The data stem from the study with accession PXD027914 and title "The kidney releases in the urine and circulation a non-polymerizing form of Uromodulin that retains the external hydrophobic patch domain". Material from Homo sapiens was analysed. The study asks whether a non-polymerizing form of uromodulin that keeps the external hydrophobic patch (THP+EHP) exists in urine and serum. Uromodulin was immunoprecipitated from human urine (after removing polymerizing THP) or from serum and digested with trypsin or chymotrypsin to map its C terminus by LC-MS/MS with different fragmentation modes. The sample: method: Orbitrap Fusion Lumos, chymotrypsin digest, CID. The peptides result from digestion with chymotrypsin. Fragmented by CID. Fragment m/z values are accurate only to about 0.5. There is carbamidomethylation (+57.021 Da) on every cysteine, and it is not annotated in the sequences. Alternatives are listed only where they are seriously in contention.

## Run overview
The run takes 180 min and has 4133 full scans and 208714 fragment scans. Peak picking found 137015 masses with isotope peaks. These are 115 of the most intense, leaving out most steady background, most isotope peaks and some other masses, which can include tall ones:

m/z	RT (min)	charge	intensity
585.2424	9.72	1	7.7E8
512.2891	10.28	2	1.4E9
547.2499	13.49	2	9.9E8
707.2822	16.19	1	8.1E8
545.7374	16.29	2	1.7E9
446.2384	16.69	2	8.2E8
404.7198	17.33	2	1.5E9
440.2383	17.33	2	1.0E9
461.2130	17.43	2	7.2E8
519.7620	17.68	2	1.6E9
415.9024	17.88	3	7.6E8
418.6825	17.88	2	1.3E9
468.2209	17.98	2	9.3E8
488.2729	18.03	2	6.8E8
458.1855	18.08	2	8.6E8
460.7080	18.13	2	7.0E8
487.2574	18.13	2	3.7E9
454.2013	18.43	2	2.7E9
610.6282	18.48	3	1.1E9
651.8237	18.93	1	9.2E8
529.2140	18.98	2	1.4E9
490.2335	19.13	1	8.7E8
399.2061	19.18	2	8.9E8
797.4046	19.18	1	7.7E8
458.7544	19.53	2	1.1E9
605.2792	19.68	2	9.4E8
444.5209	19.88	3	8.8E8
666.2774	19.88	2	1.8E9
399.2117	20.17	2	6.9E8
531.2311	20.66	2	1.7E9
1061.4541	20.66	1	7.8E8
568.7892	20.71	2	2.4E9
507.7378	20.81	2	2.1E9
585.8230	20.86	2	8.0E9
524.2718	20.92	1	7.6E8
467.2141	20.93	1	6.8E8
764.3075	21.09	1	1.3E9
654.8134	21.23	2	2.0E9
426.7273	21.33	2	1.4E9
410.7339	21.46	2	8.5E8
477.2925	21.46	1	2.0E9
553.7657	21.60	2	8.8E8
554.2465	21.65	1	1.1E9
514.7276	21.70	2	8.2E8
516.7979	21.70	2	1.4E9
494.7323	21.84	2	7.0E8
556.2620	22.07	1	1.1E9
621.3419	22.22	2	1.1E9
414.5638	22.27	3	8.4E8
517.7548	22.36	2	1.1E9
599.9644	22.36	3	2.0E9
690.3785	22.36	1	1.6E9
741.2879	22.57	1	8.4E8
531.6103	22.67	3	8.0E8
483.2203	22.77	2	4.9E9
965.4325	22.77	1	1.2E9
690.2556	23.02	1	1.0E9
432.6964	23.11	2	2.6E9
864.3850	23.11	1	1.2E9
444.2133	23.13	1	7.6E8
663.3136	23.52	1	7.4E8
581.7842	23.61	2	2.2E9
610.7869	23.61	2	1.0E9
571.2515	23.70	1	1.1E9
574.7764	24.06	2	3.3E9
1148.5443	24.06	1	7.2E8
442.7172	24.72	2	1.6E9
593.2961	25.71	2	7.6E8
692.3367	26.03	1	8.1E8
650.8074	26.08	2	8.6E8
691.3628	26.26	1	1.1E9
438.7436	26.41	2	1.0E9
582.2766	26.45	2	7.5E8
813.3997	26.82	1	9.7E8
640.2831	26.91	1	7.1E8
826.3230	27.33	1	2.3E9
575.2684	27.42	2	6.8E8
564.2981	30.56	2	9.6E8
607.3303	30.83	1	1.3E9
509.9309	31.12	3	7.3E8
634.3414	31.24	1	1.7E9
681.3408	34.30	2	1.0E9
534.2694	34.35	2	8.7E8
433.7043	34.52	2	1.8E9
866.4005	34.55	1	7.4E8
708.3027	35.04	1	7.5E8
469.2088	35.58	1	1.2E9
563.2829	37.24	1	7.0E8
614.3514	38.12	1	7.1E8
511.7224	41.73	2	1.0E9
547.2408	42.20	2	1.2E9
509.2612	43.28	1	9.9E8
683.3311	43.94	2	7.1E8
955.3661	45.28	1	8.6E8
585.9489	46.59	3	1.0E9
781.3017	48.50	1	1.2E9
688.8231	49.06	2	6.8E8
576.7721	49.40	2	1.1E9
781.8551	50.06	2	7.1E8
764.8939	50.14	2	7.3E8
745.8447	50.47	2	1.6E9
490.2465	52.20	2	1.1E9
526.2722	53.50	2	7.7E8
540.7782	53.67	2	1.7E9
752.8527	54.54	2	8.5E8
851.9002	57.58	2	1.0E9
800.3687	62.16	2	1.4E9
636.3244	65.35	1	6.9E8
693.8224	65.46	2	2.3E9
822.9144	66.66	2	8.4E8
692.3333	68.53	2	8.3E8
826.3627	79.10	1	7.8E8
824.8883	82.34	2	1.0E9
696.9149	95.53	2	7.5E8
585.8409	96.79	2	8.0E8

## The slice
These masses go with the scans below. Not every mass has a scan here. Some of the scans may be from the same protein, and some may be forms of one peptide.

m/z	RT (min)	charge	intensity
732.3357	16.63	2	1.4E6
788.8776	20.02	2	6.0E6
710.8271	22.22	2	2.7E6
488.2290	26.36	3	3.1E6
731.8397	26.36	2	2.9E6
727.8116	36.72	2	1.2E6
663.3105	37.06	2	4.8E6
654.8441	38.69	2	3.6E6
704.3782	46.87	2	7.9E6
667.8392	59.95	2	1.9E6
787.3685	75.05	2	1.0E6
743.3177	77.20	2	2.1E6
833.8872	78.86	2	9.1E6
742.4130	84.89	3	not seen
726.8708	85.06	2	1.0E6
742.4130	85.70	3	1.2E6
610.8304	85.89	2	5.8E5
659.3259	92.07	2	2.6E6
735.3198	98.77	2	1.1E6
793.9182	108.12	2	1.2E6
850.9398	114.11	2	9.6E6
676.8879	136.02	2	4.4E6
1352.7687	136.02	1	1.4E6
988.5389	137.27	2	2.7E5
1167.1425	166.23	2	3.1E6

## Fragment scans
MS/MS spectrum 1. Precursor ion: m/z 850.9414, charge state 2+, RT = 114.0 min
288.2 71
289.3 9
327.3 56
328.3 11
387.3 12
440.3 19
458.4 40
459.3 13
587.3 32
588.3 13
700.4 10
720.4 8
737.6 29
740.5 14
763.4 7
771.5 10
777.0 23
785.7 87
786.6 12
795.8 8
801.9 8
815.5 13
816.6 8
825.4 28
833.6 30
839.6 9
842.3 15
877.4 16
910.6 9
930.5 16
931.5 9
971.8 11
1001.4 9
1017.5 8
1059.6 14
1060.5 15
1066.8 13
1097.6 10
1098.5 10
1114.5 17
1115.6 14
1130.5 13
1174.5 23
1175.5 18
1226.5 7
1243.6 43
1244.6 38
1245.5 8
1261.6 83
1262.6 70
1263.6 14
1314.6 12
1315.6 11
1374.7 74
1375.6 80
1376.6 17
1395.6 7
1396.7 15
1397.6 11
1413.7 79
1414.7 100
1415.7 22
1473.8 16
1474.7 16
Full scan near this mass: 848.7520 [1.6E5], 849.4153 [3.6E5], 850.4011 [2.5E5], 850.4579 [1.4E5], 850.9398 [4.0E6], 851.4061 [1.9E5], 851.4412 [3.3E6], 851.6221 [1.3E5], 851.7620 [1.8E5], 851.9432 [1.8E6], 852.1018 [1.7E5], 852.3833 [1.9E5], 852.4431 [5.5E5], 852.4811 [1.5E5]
Assignments:
mz,ion
288.2,y_2+
327.3,b_3+
387.3,y_3+
440.3,b_4+
458.4,y_4+
459.3,y_4+ isotope
587.3,y_5+
588.3,y_5+ isotope
700.4,y_6+
737.6,y_13++
771.5,b_7+
815.5,y_7+
816.6,y_7+ isotope
930.5,y_8+
931.5,y_8+ isotope
1001.4,b_9+
1059.6,y_9+
1097.6,b_10-NH3+
1114.5,b_10+
1115.6,b_10+ isotope
1174.5,y_10+
1175.5,y_10+ isotope
1226.5,b_11-NH3+
1243.6,b_11+
1244.6,b_11+ isotope
1261.6,y_11+
1262.6,y_11+ isotope
1314.6,b_12+
1315.6,b_12+ isotope
1374.7,y_12+
1395.6,b_13-H2O+
1396.7,b_13-NH3+
1397.6,b_13-NH3+ isotope
1413.7,b_13+
1473.8,y_13+
1474.7,y_13+ isotope
Leading candidate: NLVISDEDDLEAVRL, 99%
Protein: FRAS1-related extracellular matrix protein 2 (FREM2, Q5SZK8)

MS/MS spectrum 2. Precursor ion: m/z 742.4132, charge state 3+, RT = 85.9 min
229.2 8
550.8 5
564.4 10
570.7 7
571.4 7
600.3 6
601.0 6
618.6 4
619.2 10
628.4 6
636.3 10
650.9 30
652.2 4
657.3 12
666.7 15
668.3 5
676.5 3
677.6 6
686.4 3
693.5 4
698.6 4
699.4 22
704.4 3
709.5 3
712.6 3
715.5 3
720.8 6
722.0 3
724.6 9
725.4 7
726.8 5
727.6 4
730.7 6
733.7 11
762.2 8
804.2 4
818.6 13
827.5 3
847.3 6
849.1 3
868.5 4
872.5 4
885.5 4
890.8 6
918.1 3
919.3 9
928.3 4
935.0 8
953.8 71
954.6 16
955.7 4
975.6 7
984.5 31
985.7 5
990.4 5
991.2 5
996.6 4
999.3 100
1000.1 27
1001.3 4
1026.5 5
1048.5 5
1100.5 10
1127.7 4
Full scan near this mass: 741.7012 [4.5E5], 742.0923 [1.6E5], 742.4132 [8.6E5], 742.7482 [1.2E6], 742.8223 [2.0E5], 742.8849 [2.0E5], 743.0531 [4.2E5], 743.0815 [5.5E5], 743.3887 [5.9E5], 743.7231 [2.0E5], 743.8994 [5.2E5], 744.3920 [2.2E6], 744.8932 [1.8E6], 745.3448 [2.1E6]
Assignments:
mz,ion
229.2,y_2+
619.2,b_5+
666.7,b_18+++
699.4,b_6-NH3+
762.2,b_13++
818.6,b_14++
872.5,y_16++
919.3,b_17++
999.3,b_18++
1026.5,y_10+
Leading candidate: VIRIHPVDRLPPELGSGCPL, 90%
Protein: FRAS1-related extracellular matrix protein 2 (FREM2, Q5SZK8)

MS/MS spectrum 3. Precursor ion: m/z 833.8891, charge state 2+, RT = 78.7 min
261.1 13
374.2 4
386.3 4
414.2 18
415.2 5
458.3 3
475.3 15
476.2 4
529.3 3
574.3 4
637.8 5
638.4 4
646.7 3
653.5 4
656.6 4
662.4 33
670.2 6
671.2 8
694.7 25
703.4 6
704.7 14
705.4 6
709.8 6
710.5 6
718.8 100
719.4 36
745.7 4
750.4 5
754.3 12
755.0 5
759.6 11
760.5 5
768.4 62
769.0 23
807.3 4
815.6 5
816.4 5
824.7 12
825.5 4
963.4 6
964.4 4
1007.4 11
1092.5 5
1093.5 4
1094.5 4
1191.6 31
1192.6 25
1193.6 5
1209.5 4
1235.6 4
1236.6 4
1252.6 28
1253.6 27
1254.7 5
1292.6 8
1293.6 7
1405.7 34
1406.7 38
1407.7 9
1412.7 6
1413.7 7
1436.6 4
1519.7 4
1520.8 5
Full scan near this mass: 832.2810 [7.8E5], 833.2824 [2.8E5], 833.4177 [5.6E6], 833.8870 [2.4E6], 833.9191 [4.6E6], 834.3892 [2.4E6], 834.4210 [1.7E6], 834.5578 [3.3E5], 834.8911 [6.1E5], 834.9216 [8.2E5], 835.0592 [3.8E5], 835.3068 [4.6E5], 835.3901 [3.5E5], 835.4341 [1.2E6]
Assignments:
mz,ion
458.3,y_4+
662.4,b_12++
718.8,b_13++
750.4,b_6+
768.4,b_14++
807.3,b_7+
824.7,precursor-H2O++
1007.4,b_9+
1094.5,b_10+
1191.6,b_11-H2O+
1192.6,b_11-H2O+ isotope
1209.5,b_11+
1436.6,b_13+
Leading candidate: [-17.0265]-QHDDRDGSLSDNLVL, 99%
Protein: FRAS1-related extracellular matrix protein 2 (FREM2, Q5SZK8)

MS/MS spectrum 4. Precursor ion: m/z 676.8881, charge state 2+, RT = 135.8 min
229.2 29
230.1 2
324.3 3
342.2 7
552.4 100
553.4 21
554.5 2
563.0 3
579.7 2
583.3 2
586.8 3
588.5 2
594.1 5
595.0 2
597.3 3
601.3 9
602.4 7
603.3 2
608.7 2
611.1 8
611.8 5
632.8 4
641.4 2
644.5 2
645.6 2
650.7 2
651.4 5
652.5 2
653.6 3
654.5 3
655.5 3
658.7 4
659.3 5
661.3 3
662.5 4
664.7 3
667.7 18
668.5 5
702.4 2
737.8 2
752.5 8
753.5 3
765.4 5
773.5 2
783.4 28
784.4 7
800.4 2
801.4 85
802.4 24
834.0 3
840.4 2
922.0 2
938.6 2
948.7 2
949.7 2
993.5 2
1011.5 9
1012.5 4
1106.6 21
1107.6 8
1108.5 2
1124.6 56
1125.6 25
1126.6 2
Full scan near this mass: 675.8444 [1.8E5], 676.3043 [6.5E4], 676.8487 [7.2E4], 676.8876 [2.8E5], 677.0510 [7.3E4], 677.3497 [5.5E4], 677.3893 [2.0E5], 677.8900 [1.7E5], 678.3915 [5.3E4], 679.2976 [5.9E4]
Assignments:
mz,ion
229.2,y_2+
324.3,y_3-H2O+
342.2,y_3+
552.4,y_5+
553.4,y_5+ isotope
583.3,b_6-H2O+
601.3,b_6+
651.4,y_6+
652.5,y_6+ isotope
667.7,precursor-H2O++
702.4,b_7+
752.5,y_7+
753.5,y_7+ isotope
783.4,b_8-H2O+
784.4,b_8-H2O+ isotope
801.4,b_8+
802.4,b_8+ isotope
993.5,b_10-H2O+
1011.5,b_10+
1012.5,b_10+ isotope
1106.6,b_11-H2O+
1107.6,b_11-H2O+ isotope
1124.6,b_11+
1125.6,b_11+ isotope
Leading candidate: TLAEGETVPILPL, 99%
Protein: FRAS1-related extracellular matrix protein 2 (FREM2, Q5SZK8)

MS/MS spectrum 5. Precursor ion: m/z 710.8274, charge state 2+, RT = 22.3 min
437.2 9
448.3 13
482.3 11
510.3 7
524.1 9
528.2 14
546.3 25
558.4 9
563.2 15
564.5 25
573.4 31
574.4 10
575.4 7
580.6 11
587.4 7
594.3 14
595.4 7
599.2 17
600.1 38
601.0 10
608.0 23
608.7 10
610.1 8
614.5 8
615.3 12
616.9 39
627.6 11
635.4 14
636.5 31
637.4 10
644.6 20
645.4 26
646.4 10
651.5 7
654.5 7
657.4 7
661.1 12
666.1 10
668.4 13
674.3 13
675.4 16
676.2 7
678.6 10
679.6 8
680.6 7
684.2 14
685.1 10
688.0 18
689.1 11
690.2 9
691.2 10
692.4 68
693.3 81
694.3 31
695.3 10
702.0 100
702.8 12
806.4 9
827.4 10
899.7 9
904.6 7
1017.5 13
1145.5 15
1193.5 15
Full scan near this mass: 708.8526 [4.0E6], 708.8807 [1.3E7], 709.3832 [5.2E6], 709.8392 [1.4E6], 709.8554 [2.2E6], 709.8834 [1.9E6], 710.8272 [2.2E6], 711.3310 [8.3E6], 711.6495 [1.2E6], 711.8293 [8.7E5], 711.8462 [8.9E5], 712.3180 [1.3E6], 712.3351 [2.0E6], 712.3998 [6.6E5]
Assignments:
mz,ion
573.4,b_10++
594.3,b_5+
595.4,b_5+ isotope
615.3,y_6+
616.9,b_11++
702.0,precursor-H2O++
806.4,b_7+
827.4,y_8+
1017.5,b_9+
1145.5,b_10+
1193.5,y_11+
Leading candidate: VQDNHDPPNQSGL, 99%
Protein: FRAS1-related extracellular matrix protein 2 (FREM2, Q5SZK8)

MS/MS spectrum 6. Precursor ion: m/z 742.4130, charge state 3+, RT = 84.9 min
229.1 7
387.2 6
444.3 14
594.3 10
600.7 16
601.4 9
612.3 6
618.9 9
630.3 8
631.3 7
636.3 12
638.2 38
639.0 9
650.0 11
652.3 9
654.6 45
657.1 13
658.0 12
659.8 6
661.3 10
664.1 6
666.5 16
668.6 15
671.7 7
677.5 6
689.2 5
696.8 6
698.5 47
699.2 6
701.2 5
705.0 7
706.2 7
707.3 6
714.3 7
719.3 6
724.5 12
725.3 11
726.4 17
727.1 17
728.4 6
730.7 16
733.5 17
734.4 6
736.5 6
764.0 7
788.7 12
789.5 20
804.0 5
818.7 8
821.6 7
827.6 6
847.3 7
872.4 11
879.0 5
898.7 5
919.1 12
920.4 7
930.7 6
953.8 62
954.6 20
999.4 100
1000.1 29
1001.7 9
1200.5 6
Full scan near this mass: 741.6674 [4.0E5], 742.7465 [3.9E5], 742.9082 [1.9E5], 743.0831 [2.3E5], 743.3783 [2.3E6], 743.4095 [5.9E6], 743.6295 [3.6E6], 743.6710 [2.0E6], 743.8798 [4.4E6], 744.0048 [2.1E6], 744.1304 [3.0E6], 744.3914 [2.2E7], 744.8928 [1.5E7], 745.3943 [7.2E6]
The same precursor as scan 2. Recurring here: scan 2's b_14++, b_17++, b_18++, b_18+++, y_2+ and y_16++.
Assignments:
mz,ion
229.1,y_2+
594.3,b_16+++
600.7,b_10++
601.4,b_5-H2O+
666.5,b_18+++
698.5,b_6-H2O+
706.2,y_13++
804.0,y_15++
818.7,b_14++
847.3,b_15++
872.4,y_16++
919.1,b_17++
930.7,b_8+
999.4,b_18++
Leading candidate: VIRIHPVDRLPPELGSGCPL, 90%
Protein: FRAS1-related extracellular matrix protein 2 (FREM2, Q5SZK8)

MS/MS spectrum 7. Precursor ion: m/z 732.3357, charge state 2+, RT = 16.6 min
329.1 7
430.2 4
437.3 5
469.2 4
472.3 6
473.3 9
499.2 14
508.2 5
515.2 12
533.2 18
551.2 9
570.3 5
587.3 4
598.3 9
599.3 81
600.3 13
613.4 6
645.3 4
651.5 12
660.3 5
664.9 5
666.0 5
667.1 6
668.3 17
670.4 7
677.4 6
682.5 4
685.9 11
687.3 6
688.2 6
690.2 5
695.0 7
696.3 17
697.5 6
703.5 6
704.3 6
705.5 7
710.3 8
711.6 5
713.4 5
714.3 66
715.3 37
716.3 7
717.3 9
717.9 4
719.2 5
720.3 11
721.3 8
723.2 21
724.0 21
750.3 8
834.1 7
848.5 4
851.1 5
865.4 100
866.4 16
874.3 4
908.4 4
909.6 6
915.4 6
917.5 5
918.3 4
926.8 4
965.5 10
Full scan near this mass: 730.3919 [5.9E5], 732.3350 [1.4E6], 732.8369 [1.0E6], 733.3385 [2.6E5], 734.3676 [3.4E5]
Assignments:
mz,ion
499.2,b_4+
599.3,y_6+
600.3,y_6+ isotope
613.4,b_5+
651.5,b_11++
696.3,y_7-H2O+
714.3,y_7+
715.3,y_7+ isotope
723.2,precursor-H2O++
750.3,b_6+
848.5,b_7-NH3+
865.4,b_7+
866.4,b_7+ isotope
965.5,y_9+
Leading candidate: RVQDNHDPPNQSG, 99%
Protein: FRAS1-related extracellular matrix protein 2 (FREM2, Q5SZK8)

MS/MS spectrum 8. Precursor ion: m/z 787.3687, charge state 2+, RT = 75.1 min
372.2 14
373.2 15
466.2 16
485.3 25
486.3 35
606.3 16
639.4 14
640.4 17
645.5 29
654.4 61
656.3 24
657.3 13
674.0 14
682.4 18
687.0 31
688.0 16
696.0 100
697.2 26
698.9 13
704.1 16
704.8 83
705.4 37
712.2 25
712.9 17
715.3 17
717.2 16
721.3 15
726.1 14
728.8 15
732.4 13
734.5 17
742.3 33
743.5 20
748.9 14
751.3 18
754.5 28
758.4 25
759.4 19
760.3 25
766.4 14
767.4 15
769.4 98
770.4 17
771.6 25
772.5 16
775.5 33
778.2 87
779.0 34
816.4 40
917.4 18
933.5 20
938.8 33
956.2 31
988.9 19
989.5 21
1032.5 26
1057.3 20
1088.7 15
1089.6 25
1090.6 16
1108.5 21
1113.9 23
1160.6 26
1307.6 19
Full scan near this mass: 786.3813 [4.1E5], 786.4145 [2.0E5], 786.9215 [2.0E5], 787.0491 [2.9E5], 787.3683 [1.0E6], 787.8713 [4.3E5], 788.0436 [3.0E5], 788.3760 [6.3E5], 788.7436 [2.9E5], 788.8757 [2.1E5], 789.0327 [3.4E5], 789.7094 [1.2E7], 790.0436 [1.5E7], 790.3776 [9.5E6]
Assignments:
mz,ion
466.2,b_5+
639.4,y_5-H2O+
654.4,b_13++
704.8,b_14++
717.2,b_8+
758.4,y_6+
778.2,precursor-H2O++
816.4,b_9+
917.4,b_10+
1032.5,b_11+
1108.5,y_10+
1160.6,b_12+
1307.6,b_13+
Leading candidate: SGPHSPGPVTDQFTF, 99%
Protein: FRAS1-related extracellular matrix protein 2 (FREM2, Q5SZK8)

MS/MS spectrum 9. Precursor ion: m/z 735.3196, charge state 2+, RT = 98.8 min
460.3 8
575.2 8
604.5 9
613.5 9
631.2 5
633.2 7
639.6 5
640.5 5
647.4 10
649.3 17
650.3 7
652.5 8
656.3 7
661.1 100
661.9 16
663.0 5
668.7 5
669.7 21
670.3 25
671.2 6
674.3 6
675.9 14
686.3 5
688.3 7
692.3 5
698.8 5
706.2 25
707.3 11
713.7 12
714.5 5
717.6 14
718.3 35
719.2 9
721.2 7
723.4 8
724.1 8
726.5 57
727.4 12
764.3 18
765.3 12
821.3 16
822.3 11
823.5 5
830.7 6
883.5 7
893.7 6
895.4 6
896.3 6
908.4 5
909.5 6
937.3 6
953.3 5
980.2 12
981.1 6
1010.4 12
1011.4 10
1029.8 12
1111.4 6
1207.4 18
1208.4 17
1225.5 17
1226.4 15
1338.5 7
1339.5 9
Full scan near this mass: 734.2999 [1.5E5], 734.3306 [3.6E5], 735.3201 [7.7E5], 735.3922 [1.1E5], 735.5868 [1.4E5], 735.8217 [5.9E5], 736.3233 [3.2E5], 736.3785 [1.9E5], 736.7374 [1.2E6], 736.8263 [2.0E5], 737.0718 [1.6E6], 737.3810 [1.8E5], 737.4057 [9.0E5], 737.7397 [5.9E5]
Assignments:
mz,ion
460.3,b_5+
575.2,b_6+
631.2,y_6-H2O+
649.3,y_6+
650.3,y_6+ isotope
688.3,b_7-H2O+
706.2,b_7+
707.3,b_7+ isotope
726.5,precursor-H2O++
764.3,y_7+
821.3,b_8+
895.4,y_8+
908.4,b_9+
1010.4,y_9+
1111.4,y_10+
1207.4,b_12-H2O+
1225.5,b_12+
1226.4,b_12+ isotope
1338.5,b_13+
Leading candidate: SLSATDMDSDDSLL, 99%
Protein: FRAS1-related extracellular matrix protein 2 (FREM2, Q5SZK8)

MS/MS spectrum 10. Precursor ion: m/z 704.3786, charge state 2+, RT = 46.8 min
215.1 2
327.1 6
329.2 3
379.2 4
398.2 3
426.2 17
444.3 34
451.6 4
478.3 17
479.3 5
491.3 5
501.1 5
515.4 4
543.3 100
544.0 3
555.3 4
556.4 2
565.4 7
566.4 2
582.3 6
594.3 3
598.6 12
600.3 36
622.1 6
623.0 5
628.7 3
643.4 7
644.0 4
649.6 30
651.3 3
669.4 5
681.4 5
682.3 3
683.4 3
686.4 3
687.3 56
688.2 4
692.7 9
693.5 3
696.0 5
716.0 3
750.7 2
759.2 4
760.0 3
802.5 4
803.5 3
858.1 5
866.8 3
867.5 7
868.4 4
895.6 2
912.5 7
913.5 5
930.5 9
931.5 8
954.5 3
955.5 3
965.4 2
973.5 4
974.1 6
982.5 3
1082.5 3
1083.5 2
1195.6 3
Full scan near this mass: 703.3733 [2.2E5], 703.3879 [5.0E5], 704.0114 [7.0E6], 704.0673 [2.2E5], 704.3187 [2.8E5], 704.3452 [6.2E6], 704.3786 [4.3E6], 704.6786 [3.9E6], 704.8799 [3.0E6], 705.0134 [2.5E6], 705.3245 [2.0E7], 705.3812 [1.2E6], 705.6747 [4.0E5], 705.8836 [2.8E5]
Assignments:
mz,ion
426.2,a_5+
478.3,y_4+
479.3,y_4+ isotope
598.6,y_13++
867.5,y_9+
868.4,y_9+ isotope
912.5,b_11-H2O+
930.5,b_11+
954.5,y_10+
1082.5,y_12+
1083.5,y_12+ isotope
1195.6,y_13+
Leading candidate: VILGASSGSSAPKSF, 90%
Protein: FRAS1-related extracellular matrix protein 2 (FREM2, Q5SZK8)

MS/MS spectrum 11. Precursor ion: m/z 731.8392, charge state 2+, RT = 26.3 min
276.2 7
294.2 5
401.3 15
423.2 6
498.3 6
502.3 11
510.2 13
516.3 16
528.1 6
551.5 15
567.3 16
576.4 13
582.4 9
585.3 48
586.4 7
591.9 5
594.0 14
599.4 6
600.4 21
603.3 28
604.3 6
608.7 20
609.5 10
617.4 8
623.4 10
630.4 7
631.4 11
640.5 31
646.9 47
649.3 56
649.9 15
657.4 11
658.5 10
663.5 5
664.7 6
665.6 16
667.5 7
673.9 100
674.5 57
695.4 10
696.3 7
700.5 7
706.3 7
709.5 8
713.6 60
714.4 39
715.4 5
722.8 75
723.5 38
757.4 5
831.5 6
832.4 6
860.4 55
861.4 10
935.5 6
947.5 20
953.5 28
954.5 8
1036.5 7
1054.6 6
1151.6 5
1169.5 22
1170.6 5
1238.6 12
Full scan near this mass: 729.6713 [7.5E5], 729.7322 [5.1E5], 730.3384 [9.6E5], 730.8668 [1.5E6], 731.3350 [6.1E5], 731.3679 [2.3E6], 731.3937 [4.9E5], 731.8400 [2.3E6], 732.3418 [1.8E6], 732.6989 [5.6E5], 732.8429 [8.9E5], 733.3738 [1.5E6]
Assignments:
mz,ion
276.2,y_2-H2O+
294.2,y_2+
498.3,b_5-H2O+
510.2,y_4+
516.3,b_5+
582.4,y_11-H2O++
585.3,b_6-H2O+ or b_12++
603.3,b_6+
604.3,b_6+ isotope
609.5,y_5+
649.3,b_13++
663.5,y_13++
706.3,y_6+
722.8,precursor-H2O++
757.4,b_8+
860.4,y_8+
861.4,y_8+ isotope
935.5,b_10-H2O+
947.5,y_9+
953.5,b_10+
954.5,b_10+ isotope
1036.5,b_11-H2O+
1054.6,b_11+
1151.6,b_12-H2O+
1169.5,b_12+
1170.6,b_12+ isotope
1238.6,y_12+
Leading candidate: HSGPHSPGPVTDQF, 99%
Protein: FRAS1-related extracellular matrix protein 2 (FREM2, Q5SZK8)

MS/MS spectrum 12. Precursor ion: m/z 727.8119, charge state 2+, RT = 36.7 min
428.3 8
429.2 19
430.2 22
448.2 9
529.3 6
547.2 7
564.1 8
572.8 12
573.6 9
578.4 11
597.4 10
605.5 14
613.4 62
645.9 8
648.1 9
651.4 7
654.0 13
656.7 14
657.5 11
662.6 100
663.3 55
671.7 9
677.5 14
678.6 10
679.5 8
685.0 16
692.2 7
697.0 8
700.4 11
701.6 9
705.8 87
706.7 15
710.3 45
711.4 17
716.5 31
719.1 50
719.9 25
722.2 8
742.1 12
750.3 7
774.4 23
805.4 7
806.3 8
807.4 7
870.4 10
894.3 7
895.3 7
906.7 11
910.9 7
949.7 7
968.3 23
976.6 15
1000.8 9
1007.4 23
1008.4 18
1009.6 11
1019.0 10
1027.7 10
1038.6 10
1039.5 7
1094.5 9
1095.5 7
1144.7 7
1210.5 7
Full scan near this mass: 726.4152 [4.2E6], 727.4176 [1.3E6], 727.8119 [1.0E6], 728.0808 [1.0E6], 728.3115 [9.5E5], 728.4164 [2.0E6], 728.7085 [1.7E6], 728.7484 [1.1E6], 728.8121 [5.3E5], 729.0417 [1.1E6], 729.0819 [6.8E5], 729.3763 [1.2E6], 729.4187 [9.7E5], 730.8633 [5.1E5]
Relative to scan 3, this peptide measures about 212.15 Da lighter. Recurring here: scan 3's b_6+, b_9+, b_10+ and b_12++.
Assignments:
mz,ion
430.2,y_4-H2O+
448.2,y_4+
662.6,b_12++
719.1,precursor-H2O++
750.3,b_6+
894.3,b_8+
976.6,y_9+
1007.4,b_9+
1008.4,b_9+ isotope
1094.5,b_10+
1095.5,b_10+ isotope
Leading candidate: [-17.0265]-QHDDRDGSLSDNL, 99%
Protein: FRAS1-related extracellular matrix protein 2 (FREM2, Q5SZK8)

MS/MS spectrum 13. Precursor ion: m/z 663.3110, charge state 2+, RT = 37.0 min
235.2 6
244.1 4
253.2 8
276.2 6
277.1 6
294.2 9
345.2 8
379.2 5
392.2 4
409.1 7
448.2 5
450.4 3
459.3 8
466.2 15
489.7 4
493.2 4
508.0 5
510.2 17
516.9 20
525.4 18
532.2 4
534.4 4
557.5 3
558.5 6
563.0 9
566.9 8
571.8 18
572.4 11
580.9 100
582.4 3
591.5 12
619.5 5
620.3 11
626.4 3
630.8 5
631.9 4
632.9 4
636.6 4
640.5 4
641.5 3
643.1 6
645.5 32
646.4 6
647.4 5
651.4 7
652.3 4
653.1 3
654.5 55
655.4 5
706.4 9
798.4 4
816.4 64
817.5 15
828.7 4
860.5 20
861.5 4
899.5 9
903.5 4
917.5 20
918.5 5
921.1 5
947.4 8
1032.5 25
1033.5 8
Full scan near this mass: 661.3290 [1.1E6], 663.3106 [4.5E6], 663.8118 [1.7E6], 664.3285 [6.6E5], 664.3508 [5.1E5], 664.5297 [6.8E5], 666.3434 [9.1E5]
Against scan 11, the neutral mass is about 137.06 Da lighter. The peaks in common include scan 11's y_2+, y_4+, y_6+, y_8+ and y_9+. Moved by the same mass: scan 11's b_5+ to 379.2 (b_4+ here), b_6+ to 466.2 (b_5+ here), b_8+ to 620.3 (b_7+ here), b_10+ to 816.4 (b_9+ here), b_11+ to 917.5 (b_10+ here).
Assignments:
mz,ion
276.2,y_2-H2O+
294.2,y_2+
379.2,b_4+
392.2,y_3-NH3+
448.2,b_5-H2O+
466.2,b_5+
493.2,y_4-NH3+
510.2,y_4+
516.9,b_11++
580.9,b_12++
591.5,y_11++
620.3,b_7+
654.5,precursor-H2O++
706.4,y_6+
798.4,b_9-H2O+
816.4,b_9+
817.5,b_9+ isotope
860.5,y_8+
861.5,y_8+ isotope
899.5,b_10-H2O+
917.5,b_10+
918.5,b_10+ isotope
947.4,y_9+
1032.5,b_11+
1033.5,b_11+ isotope
Leading candidate: SGPHSPGPVTDQF, 99%
Protein: FRAS1-related extracellular matrix protein 2 (FREM2, Q5SZK8)

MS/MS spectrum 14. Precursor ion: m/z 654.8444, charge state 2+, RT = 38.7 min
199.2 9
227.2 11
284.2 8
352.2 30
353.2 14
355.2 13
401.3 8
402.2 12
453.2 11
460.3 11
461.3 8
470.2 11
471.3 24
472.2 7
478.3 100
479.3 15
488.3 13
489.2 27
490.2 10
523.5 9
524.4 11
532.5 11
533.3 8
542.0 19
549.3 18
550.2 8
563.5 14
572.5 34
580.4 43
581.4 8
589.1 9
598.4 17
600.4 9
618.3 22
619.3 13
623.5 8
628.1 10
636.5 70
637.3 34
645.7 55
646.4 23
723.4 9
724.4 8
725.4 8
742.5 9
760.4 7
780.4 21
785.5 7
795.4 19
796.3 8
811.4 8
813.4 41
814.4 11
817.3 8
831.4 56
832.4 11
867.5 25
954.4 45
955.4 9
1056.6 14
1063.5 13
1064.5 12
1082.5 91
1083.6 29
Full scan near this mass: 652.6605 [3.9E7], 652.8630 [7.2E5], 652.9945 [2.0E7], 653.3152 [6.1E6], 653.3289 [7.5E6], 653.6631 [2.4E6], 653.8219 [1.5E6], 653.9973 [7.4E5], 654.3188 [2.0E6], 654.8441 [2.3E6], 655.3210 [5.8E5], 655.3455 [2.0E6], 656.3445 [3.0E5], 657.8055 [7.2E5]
Against scan 10, this peptide measures about 99.07 Da lighter. Recurring here: that scan's y_4+, y_9+, y_10+, y_12+ and y_13++. Moved by the same mass: that scan's b_11+ to 831.4 (b_10+ here).
Assignments:
mz,ion
199.2,a_2+
227.2,b_2+
284.2,b_3+
355.2,b_4+
460.3,y_4-H2O+
478.3,y_4+
479.3,y_4+ isotope
542.0,y_12++
549.3,y_5+
550.2,y_5+ isotope
572.5,b_13++
598.4,y_13++
618.3,y_6-H2O+
636.5,y_6+
637.3,y_6+ isotope
645.7,precursor-H2O++
723.4,y_7+
742.5,b_9-H2O+
760.4,b_9+
780.4,y_8+
813.4,b_10-H2O+
814.4,b_10-H2O+ isotope
831.4,b_10+
832.4,b_10+ isotope
867.5,y_9+
954.4,y_10+
955.4,y_10+ isotope
1056.6,b_12+
1082.5,y_12+
1083.6,y_12+ isotope
Leading candidate: ILGASSGSSAPKSF, 99%
Protein: FRAS1-related extracellular matrix protein 2 (FREM2, Q5SZK8)

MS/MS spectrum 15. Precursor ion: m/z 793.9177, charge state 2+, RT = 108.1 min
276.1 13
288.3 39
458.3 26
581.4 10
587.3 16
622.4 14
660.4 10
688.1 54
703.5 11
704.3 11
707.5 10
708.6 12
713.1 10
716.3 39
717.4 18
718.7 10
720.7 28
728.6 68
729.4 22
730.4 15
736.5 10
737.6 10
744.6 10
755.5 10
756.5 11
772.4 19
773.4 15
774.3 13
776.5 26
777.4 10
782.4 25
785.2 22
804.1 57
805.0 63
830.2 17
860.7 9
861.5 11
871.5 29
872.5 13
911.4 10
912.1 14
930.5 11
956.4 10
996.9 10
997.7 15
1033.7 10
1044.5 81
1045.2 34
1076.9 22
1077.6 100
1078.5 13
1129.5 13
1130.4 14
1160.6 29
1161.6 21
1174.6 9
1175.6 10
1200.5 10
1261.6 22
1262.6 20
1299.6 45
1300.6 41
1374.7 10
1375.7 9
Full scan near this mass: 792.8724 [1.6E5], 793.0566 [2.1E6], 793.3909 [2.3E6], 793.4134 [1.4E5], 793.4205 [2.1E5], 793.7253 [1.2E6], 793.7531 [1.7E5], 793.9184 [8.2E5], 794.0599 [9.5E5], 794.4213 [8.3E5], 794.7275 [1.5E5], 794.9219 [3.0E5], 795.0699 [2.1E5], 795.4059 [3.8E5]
Relative to scan 1, the neutral mass is about 114.05 Da lighter. Shared peaks include that scan's y_2+, y_4+, y_5+, y_8+, y_10+, y_11+ and y_12+. Moved by the same mass: that scan's b_11+ to 1129.5 (b_10+ here), b_12+ to 1200.5 (b_11+ here), b_13+ to 1299.6 (b_12+ here).
Assignments:
mz,ion
288.3,y_2+
458.3,y_4+
587.3,y_5+
688.1,y_12++
728.6,b_13++ or y_13-H2O++
772.4,b_7+
785.2,precursor-H2O++
930.5,y_8+
1129.5,b_10+
1174.6,y_10+
1200.5,b_11+
1261.6,y_11+
1262.6,y_11+ isotope
1299.6,b_12+
1300.6,b_12+ isotope
1374.7,y_12+
1375.7,y_12+ isotope
Leading candidate: LVISDEDDLEAVRL, 99%
Protein: FRAS1-related extracellular matrix protein 2 (FREM2, Q5SZK8)

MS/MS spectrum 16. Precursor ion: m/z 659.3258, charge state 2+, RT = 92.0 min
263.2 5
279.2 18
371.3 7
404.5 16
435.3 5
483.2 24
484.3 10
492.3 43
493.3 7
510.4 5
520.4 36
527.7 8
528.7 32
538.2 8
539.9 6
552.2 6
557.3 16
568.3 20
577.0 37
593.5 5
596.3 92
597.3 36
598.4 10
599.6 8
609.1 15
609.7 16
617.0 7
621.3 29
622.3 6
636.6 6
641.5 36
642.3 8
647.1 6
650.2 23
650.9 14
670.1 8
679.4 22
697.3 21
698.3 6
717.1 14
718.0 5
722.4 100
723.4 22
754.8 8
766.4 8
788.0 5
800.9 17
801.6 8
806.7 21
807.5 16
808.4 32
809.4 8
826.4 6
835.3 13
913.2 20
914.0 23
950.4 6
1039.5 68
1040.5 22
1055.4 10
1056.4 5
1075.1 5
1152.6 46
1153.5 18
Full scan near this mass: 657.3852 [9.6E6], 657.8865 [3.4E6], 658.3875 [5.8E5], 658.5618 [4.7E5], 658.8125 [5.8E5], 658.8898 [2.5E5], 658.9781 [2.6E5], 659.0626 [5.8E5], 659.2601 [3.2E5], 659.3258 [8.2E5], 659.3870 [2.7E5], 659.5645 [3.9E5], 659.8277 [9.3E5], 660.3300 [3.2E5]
Assignments:
mz,ion
279.2,y_2+
435.3,y_3+
483.2,b_4+
484.3,b_4+ isotope
492.3,y_4+
493.3,y_4+ isotope
520.4,b_9++
539.9,y_9++
577.0,b_10++
596.3,b_5+
597.3,b_5+ isotope
621.3,y_5+
622.3,y_5+ isotope
650.2,precursor-H2O++
697.3,b_6+
698.3,b_6+ isotope
722.4,y_6+
723.4,y_6+ isotope
808.4,b_7-H2O+
826.4,b_7+
950.4,y_8+
1039.5,b_9+
1040.5,b_9+ isotope
1152.6,b_10+
1153.5,b_10+ isotope
Leading candidate: [-17.0265]-QQQDITEGRLF, 99%
Protein: FRAS1-related extracellular matrix protein 2 (FREM2, Q5SZK8)

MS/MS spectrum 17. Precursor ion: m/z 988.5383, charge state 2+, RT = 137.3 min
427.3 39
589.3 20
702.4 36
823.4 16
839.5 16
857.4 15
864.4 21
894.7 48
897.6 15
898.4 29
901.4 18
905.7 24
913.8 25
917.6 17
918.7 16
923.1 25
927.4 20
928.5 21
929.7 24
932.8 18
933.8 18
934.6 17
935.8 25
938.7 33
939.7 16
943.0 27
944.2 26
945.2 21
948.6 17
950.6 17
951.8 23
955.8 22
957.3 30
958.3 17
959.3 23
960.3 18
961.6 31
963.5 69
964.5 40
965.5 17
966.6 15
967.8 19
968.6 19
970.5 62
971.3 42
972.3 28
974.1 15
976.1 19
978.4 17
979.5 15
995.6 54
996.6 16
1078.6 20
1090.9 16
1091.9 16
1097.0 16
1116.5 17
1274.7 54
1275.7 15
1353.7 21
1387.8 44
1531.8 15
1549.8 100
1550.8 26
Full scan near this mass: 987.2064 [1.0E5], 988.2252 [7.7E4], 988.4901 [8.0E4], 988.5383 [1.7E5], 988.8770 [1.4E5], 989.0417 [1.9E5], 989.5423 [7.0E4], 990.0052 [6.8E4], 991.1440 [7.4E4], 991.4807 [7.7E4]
Assignments:
mz,ion
427.3,b_4+
589.3,y_6+
702.4,y_7+
898.4,y_9+
963.5,b_9-H2O+
964.5,b_9-H2O+ isotope
995.6,y_10+
996.6,y_10+ isotope
1078.6,b_10+
1274.7,b_12+
1275.7,b_12+ isotope
1353.7,y_13+
1387.8,b_13+
1531.8,y_15-H2O+
1549.8,y_15+
1550.8,y_15+ isotope
Leading candidate: ITLVPVDDQPPVLNANTGL, 90%
Protein: FRAS1-related extracellular matrix protein 2 (FREM2, Q5SZK8)

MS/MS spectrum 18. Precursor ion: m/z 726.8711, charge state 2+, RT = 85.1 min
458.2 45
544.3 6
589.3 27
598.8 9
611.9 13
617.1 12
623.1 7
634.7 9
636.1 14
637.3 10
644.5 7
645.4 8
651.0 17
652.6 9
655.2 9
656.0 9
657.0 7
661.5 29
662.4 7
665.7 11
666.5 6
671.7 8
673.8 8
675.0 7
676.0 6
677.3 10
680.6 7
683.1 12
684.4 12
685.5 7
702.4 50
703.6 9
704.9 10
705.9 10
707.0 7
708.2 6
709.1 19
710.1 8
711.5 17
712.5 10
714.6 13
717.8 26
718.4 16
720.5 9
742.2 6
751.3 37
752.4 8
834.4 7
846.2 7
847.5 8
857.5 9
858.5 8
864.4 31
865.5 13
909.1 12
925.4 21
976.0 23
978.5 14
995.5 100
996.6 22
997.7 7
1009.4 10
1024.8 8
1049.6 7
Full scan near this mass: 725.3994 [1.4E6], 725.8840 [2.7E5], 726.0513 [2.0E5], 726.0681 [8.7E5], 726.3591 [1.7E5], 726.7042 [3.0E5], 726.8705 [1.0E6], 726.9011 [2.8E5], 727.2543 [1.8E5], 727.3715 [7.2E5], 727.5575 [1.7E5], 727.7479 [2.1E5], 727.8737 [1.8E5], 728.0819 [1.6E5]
Relative to scan 17, this peptide measures about 523.33 Da lighter. Shared peaks include that scan's y_6+, y_7+ and y_10+. Moved by the same mass: that scan's b_12+ to 751.3 (b_7+ here), b_13+ to 864.4 (b_8+ here).
Assignments:
mz,ion
458.2,b_4+
589.3,y_6+
702.4,y_7+
703.6,y_7+ isotope
717.8,precursor-H2O++
751.3,b_7+
752.4,b_7+ isotope
847.5,b_8-NH3+
864.4,b_8+
865.5,b_8+ isotope
978.5,b_9+
995.5,y_10+
996.6,y_10+ isotope
1049.6,b_10+
Leading candidate: VDDQPPVLNANTGL, 90%
Protein: FRAS1-related extracellular matrix protein 2 (FREM2, Q5SZK8)

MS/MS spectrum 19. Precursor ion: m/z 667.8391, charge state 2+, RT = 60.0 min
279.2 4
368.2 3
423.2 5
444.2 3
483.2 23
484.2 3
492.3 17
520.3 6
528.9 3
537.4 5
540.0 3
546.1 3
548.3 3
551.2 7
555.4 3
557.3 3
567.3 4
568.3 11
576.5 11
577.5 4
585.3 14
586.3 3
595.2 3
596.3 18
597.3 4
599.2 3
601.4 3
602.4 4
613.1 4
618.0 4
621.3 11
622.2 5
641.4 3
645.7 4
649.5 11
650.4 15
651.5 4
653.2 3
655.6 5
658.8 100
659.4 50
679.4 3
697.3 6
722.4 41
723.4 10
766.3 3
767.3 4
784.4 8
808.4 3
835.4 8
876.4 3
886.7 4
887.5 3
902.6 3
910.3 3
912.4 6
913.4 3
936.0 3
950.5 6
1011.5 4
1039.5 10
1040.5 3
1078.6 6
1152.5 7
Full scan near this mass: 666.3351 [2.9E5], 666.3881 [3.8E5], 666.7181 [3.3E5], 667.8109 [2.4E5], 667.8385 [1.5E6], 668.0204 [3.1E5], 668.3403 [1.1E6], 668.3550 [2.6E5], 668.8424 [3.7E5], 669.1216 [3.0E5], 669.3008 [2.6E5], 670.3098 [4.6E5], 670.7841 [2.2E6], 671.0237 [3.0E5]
Against scan 16, the neutral mass is about 17.03 Da heavier. Recurring here: scan 16's y_2+, y_4+, y_5+, y_6+ and y_8+.
Assignments:
mz,ion
279.2,y_2+
368.2,b_3-NH3+
483.2,b_4-NH3+
484.2,b_4-NH3+ isotope
492.3,y_4+
576.5,b_10-H2O++
585.3,b_10++ or a_5+
596.3,b_5-NH3+
597.3,b_5-NH3+ isotope
621.3,y_5+
622.2,y_5+ isotope
658.8,precursor-H2O++
697.3,b_6-NH3+
722.4,y_6+
723.4,y_6+ isotope
835.4,y_7+
950.5,y_8+
1039.5,b_9-NH3+
1040.5,b_9-NH3+ isotope
1078.6,y_9+
1152.5,b_10-NH3+
Leading candidate: QQQDITEGRLF, 99%
Protein: FRAS1-related extracellular matrix protein 2 (FREM2, Q5SZK8)

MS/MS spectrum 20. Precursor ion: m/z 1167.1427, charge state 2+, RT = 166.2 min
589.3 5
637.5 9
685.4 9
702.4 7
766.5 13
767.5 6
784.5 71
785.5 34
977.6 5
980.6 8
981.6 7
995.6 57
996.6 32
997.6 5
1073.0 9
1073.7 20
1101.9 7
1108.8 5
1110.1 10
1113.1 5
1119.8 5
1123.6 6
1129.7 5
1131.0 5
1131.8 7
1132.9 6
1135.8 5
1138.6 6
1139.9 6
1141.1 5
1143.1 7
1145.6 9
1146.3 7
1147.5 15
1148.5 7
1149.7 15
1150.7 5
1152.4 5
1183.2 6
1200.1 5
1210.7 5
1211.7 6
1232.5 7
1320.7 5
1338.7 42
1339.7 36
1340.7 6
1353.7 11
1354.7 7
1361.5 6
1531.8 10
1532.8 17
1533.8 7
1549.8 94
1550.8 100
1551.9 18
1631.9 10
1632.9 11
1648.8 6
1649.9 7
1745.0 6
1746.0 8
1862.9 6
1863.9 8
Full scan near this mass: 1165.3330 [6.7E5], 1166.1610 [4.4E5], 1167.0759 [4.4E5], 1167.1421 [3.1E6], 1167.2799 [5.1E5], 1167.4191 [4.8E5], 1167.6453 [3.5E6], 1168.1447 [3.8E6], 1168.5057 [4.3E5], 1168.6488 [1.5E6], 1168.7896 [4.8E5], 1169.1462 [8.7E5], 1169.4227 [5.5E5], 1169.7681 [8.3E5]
Against scan 17, the neutral mass is about 357.21 Da heavier. Recurring here: that scan's y_6+, y_7+, y_10+, y_13+ and y_15+. Moved by the same mass: scan 17's b_4+ to 784.5 (b_7+ here), b_12+ to 1631.9 (b_15+ here).
Assignments:
mz,ion
589.3,y_6+
685.4,b_6+
702.4,y_7+
766.5,b_7-H2O+
784.5,b_7+
785.5,b_7+ isotope
977.6,y_10-H2O+
980.6,b_9+
995.6,y_10+
996.6,y_10+ isotope
1123.6,y_11+
1210.7,b_11+
1320.7,b_12-H2O+
1338.7,b_12+
1339.7,b_12+ isotope
1353.7,y_13+
1354.7,y_13+ isotope
1531.8,y_15-H2O+
1532.8,b_14+ or y_15-NH3+
1549.8,y_15+
1550.8,y_15+ isotope
1631.9,b_15+
1632.9,b_15+ isotope
1648.8,y_16+
1649.9,y_16+ isotope
1862.9,y_18+
Leading candidate: LFPITLVPVDDQPPVLNANTGL, 90%
Protein: FRAS1-related extracellular matrix protein 2 (FREM2, Q5SZK8)

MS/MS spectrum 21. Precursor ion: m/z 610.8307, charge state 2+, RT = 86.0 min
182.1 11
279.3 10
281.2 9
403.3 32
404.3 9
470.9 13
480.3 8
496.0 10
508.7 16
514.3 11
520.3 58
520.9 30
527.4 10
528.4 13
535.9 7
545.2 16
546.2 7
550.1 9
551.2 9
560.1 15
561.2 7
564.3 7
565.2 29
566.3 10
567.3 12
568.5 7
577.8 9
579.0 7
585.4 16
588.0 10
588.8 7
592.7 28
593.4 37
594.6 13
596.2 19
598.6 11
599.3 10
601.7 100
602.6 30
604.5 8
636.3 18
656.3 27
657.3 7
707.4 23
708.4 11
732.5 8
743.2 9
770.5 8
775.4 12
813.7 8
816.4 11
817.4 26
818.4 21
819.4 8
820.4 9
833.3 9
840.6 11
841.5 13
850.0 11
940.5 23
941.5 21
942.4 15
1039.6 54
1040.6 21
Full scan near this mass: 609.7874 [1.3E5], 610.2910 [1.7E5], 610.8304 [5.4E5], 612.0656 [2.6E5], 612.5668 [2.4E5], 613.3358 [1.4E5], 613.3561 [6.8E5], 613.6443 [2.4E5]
Assignments:
mz,ion
182.1,y_1+
281.2,y_2+
514.3,b_5+
565.2,y_5+
566.3,y_5+ isotope
567.3,b_6-H2O+
585.4,b_6+
601.7,precursor-H2O++
636.3,y_6+
656.3,b_7+
657.3,b_7+ isotope
707.4,y_7+
708.4,y_7+ isotope
820.4,y_8+
841.5,b_9+
940.5,b_10+
1039.6,b_11+
1040.6,b_11+ isotope
Leading candidate: TVAELAAGQVVY, 99%
Protein: FRAS1-related extracellular matrix protein 2 (FREM2, Q5SZK8)

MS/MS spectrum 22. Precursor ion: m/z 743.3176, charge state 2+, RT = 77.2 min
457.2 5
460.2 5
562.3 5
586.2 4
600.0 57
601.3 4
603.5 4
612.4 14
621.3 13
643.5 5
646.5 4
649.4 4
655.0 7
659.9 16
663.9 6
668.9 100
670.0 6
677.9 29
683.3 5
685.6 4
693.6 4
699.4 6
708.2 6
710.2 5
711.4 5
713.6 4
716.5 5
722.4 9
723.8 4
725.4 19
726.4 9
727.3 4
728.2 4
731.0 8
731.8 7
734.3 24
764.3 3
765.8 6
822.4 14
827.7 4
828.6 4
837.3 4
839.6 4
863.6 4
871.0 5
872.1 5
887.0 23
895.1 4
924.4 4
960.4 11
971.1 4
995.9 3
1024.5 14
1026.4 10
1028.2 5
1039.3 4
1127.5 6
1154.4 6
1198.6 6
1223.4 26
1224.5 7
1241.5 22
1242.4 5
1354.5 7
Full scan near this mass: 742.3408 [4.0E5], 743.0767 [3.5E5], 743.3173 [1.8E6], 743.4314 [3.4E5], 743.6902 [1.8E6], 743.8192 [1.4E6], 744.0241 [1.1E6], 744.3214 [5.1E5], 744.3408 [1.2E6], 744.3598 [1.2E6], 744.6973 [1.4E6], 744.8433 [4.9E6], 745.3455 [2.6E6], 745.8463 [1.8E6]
Relative to scan 9, this peptide measures about 16.00 Da heavier. The peaks in common include that scan's b_5+, y_6+ and y_7+. Moved by the same mass: that scan's b_7+ to 722.4, b_8+ to 837.3, b_9+ to 924.4, b_12+ to 1241.5, b_13+ to 1354.5.
Assignments:
mz,ion
460.2,b_5+
562.3,y_5+
649.4,y_6+
722.4,b_7+
734.3,precursor-H2O++
764.3,y_7+
837.3,b_8+
924.4,b_9+
1026.4,y_9+
1039.3,b_10+
1127.5,y_10+
1154.4,b_11+
1198.6,y_11+
1223.4,b_12-H2O+
1224.5,b_12-H2O+ isotope
1241.5,b_12+
1242.4,b_12+ isotope
1354.5,b_13+
Leading candidate: SLSATDM[+15.9949]DSDDSLL, 99%
Protein: FRAS1-related extracellular matrix protein 2 (FREM2, Q5SZK8)

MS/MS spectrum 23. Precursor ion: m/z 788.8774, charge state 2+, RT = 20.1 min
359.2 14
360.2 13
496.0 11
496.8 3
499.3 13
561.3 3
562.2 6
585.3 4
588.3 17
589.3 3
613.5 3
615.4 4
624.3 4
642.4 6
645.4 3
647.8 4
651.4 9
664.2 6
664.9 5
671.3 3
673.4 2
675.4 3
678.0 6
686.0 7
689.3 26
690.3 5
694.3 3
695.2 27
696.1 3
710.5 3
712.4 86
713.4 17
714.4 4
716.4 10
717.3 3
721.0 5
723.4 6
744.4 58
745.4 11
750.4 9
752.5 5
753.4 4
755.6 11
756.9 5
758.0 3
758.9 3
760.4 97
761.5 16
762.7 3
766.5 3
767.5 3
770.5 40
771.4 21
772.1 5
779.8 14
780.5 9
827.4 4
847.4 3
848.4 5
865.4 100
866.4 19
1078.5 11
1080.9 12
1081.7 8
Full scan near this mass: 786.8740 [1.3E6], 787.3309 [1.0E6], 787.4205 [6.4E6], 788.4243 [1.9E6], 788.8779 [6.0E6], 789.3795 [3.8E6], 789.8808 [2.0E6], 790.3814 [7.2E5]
Relative to scan 7, the neutral mass is about 113.08 Da heavier. Recurring here: scan 7's b_4+, b_6+, b_7+ and b_11++. Shifted by that mass: that scan's y_6+ to 712.4 (y_7+ here), y_7+ to 827.4 (y_8+ here), y_9+ to 1078.5 (y_10+ here).
Assignments:
mz,ion
499.3,b_4+
585.3,a_5+
588.3,y_11-H2O++
615.4,y_6+
651.4,b_11++
694.3,y_7-H2O+
712.4,y_7+
713.4,y_7+ isotope
750.4,b_6+
779.8,precursor-H2O++
827.4,y_8+
847.4,b_7-H2O+
848.4,b_7-NH3+
865.4,b_7+
866.4,b_7+ isotope
1078.5,y_10+
Leading candidate: RVQDNHDPPNQSGL, 99%
Protein: FRAS1-related extracellular matrix protein 2 (FREM2, Q5SZK8)

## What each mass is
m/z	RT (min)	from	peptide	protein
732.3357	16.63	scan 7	RVQDNHDPPNQSG	FREM2
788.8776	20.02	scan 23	RVQDNHDPPNQSGL	FREM2
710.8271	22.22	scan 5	VQDNHDPPNQSGL	FREM2
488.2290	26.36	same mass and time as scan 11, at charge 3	HSGPHSPGPVTDQF	FREM2
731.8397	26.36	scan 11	HSGPHSPGPVTDQF	FREM2
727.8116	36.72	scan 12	[-17.0265]-QHDDRDGSLSDNL	FREM2
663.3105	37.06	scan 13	SGPHSPGPVTDQF	FREM2
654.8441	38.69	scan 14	ILGASSGSSAPKSF	FREM2
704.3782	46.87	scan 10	VILGASSGSSAPKSF	FREM2
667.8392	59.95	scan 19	QQQDITEGRLF	FREM2
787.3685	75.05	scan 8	SGPHSPGPVTDQFTF	FREM2
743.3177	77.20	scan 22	SLSATDM[+15.9949]DSDDSLL	FREM2
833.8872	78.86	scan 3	[-17.0265]-QHDDRDGSLSDNLVL	FREM2
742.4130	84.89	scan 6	VIRIHPVDRLPPELGSGCPL	FREM2
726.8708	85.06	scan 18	VDDQPPVLNANTGL	FREM2
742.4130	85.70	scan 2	VIRIHPVDRLPPELGSGCPL	FREM2
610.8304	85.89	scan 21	TVAELAAGQVVY	FREM2
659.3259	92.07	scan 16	[-17.0265]-QQQDITEGRLF	FREM2
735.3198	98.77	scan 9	SLSATDMDSDDSLL	FREM2
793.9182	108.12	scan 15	LVISDEDDLEAVRL	FREM2
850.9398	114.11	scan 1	NLVISDEDDLEAVRL	FREM2
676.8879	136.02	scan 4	TLAEGETVPILPL	FREM2
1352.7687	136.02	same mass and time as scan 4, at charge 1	TLAEGETVPILPL	FREM2
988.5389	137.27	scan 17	ITLVPVDDQPPVLNANTGL	FREM2
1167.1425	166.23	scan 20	LFPITLVPVDDQPPVLNANTGL	FREM2

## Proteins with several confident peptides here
- Scans 1, 2, 3, 4, 5, 6, 7, 8, 9, 10, 11, 12, 13, 14, 15, 16, 17, 18, 19, 20, 21, 22 and 23: 20 peptides of FRAS1-related extracellular matrix protein 2 (FREM2, Q5SZK8). These scans cover residues 467-481, 493-534, 548-596, 644-654, 657-686 and 690-709 of its 3169 residues.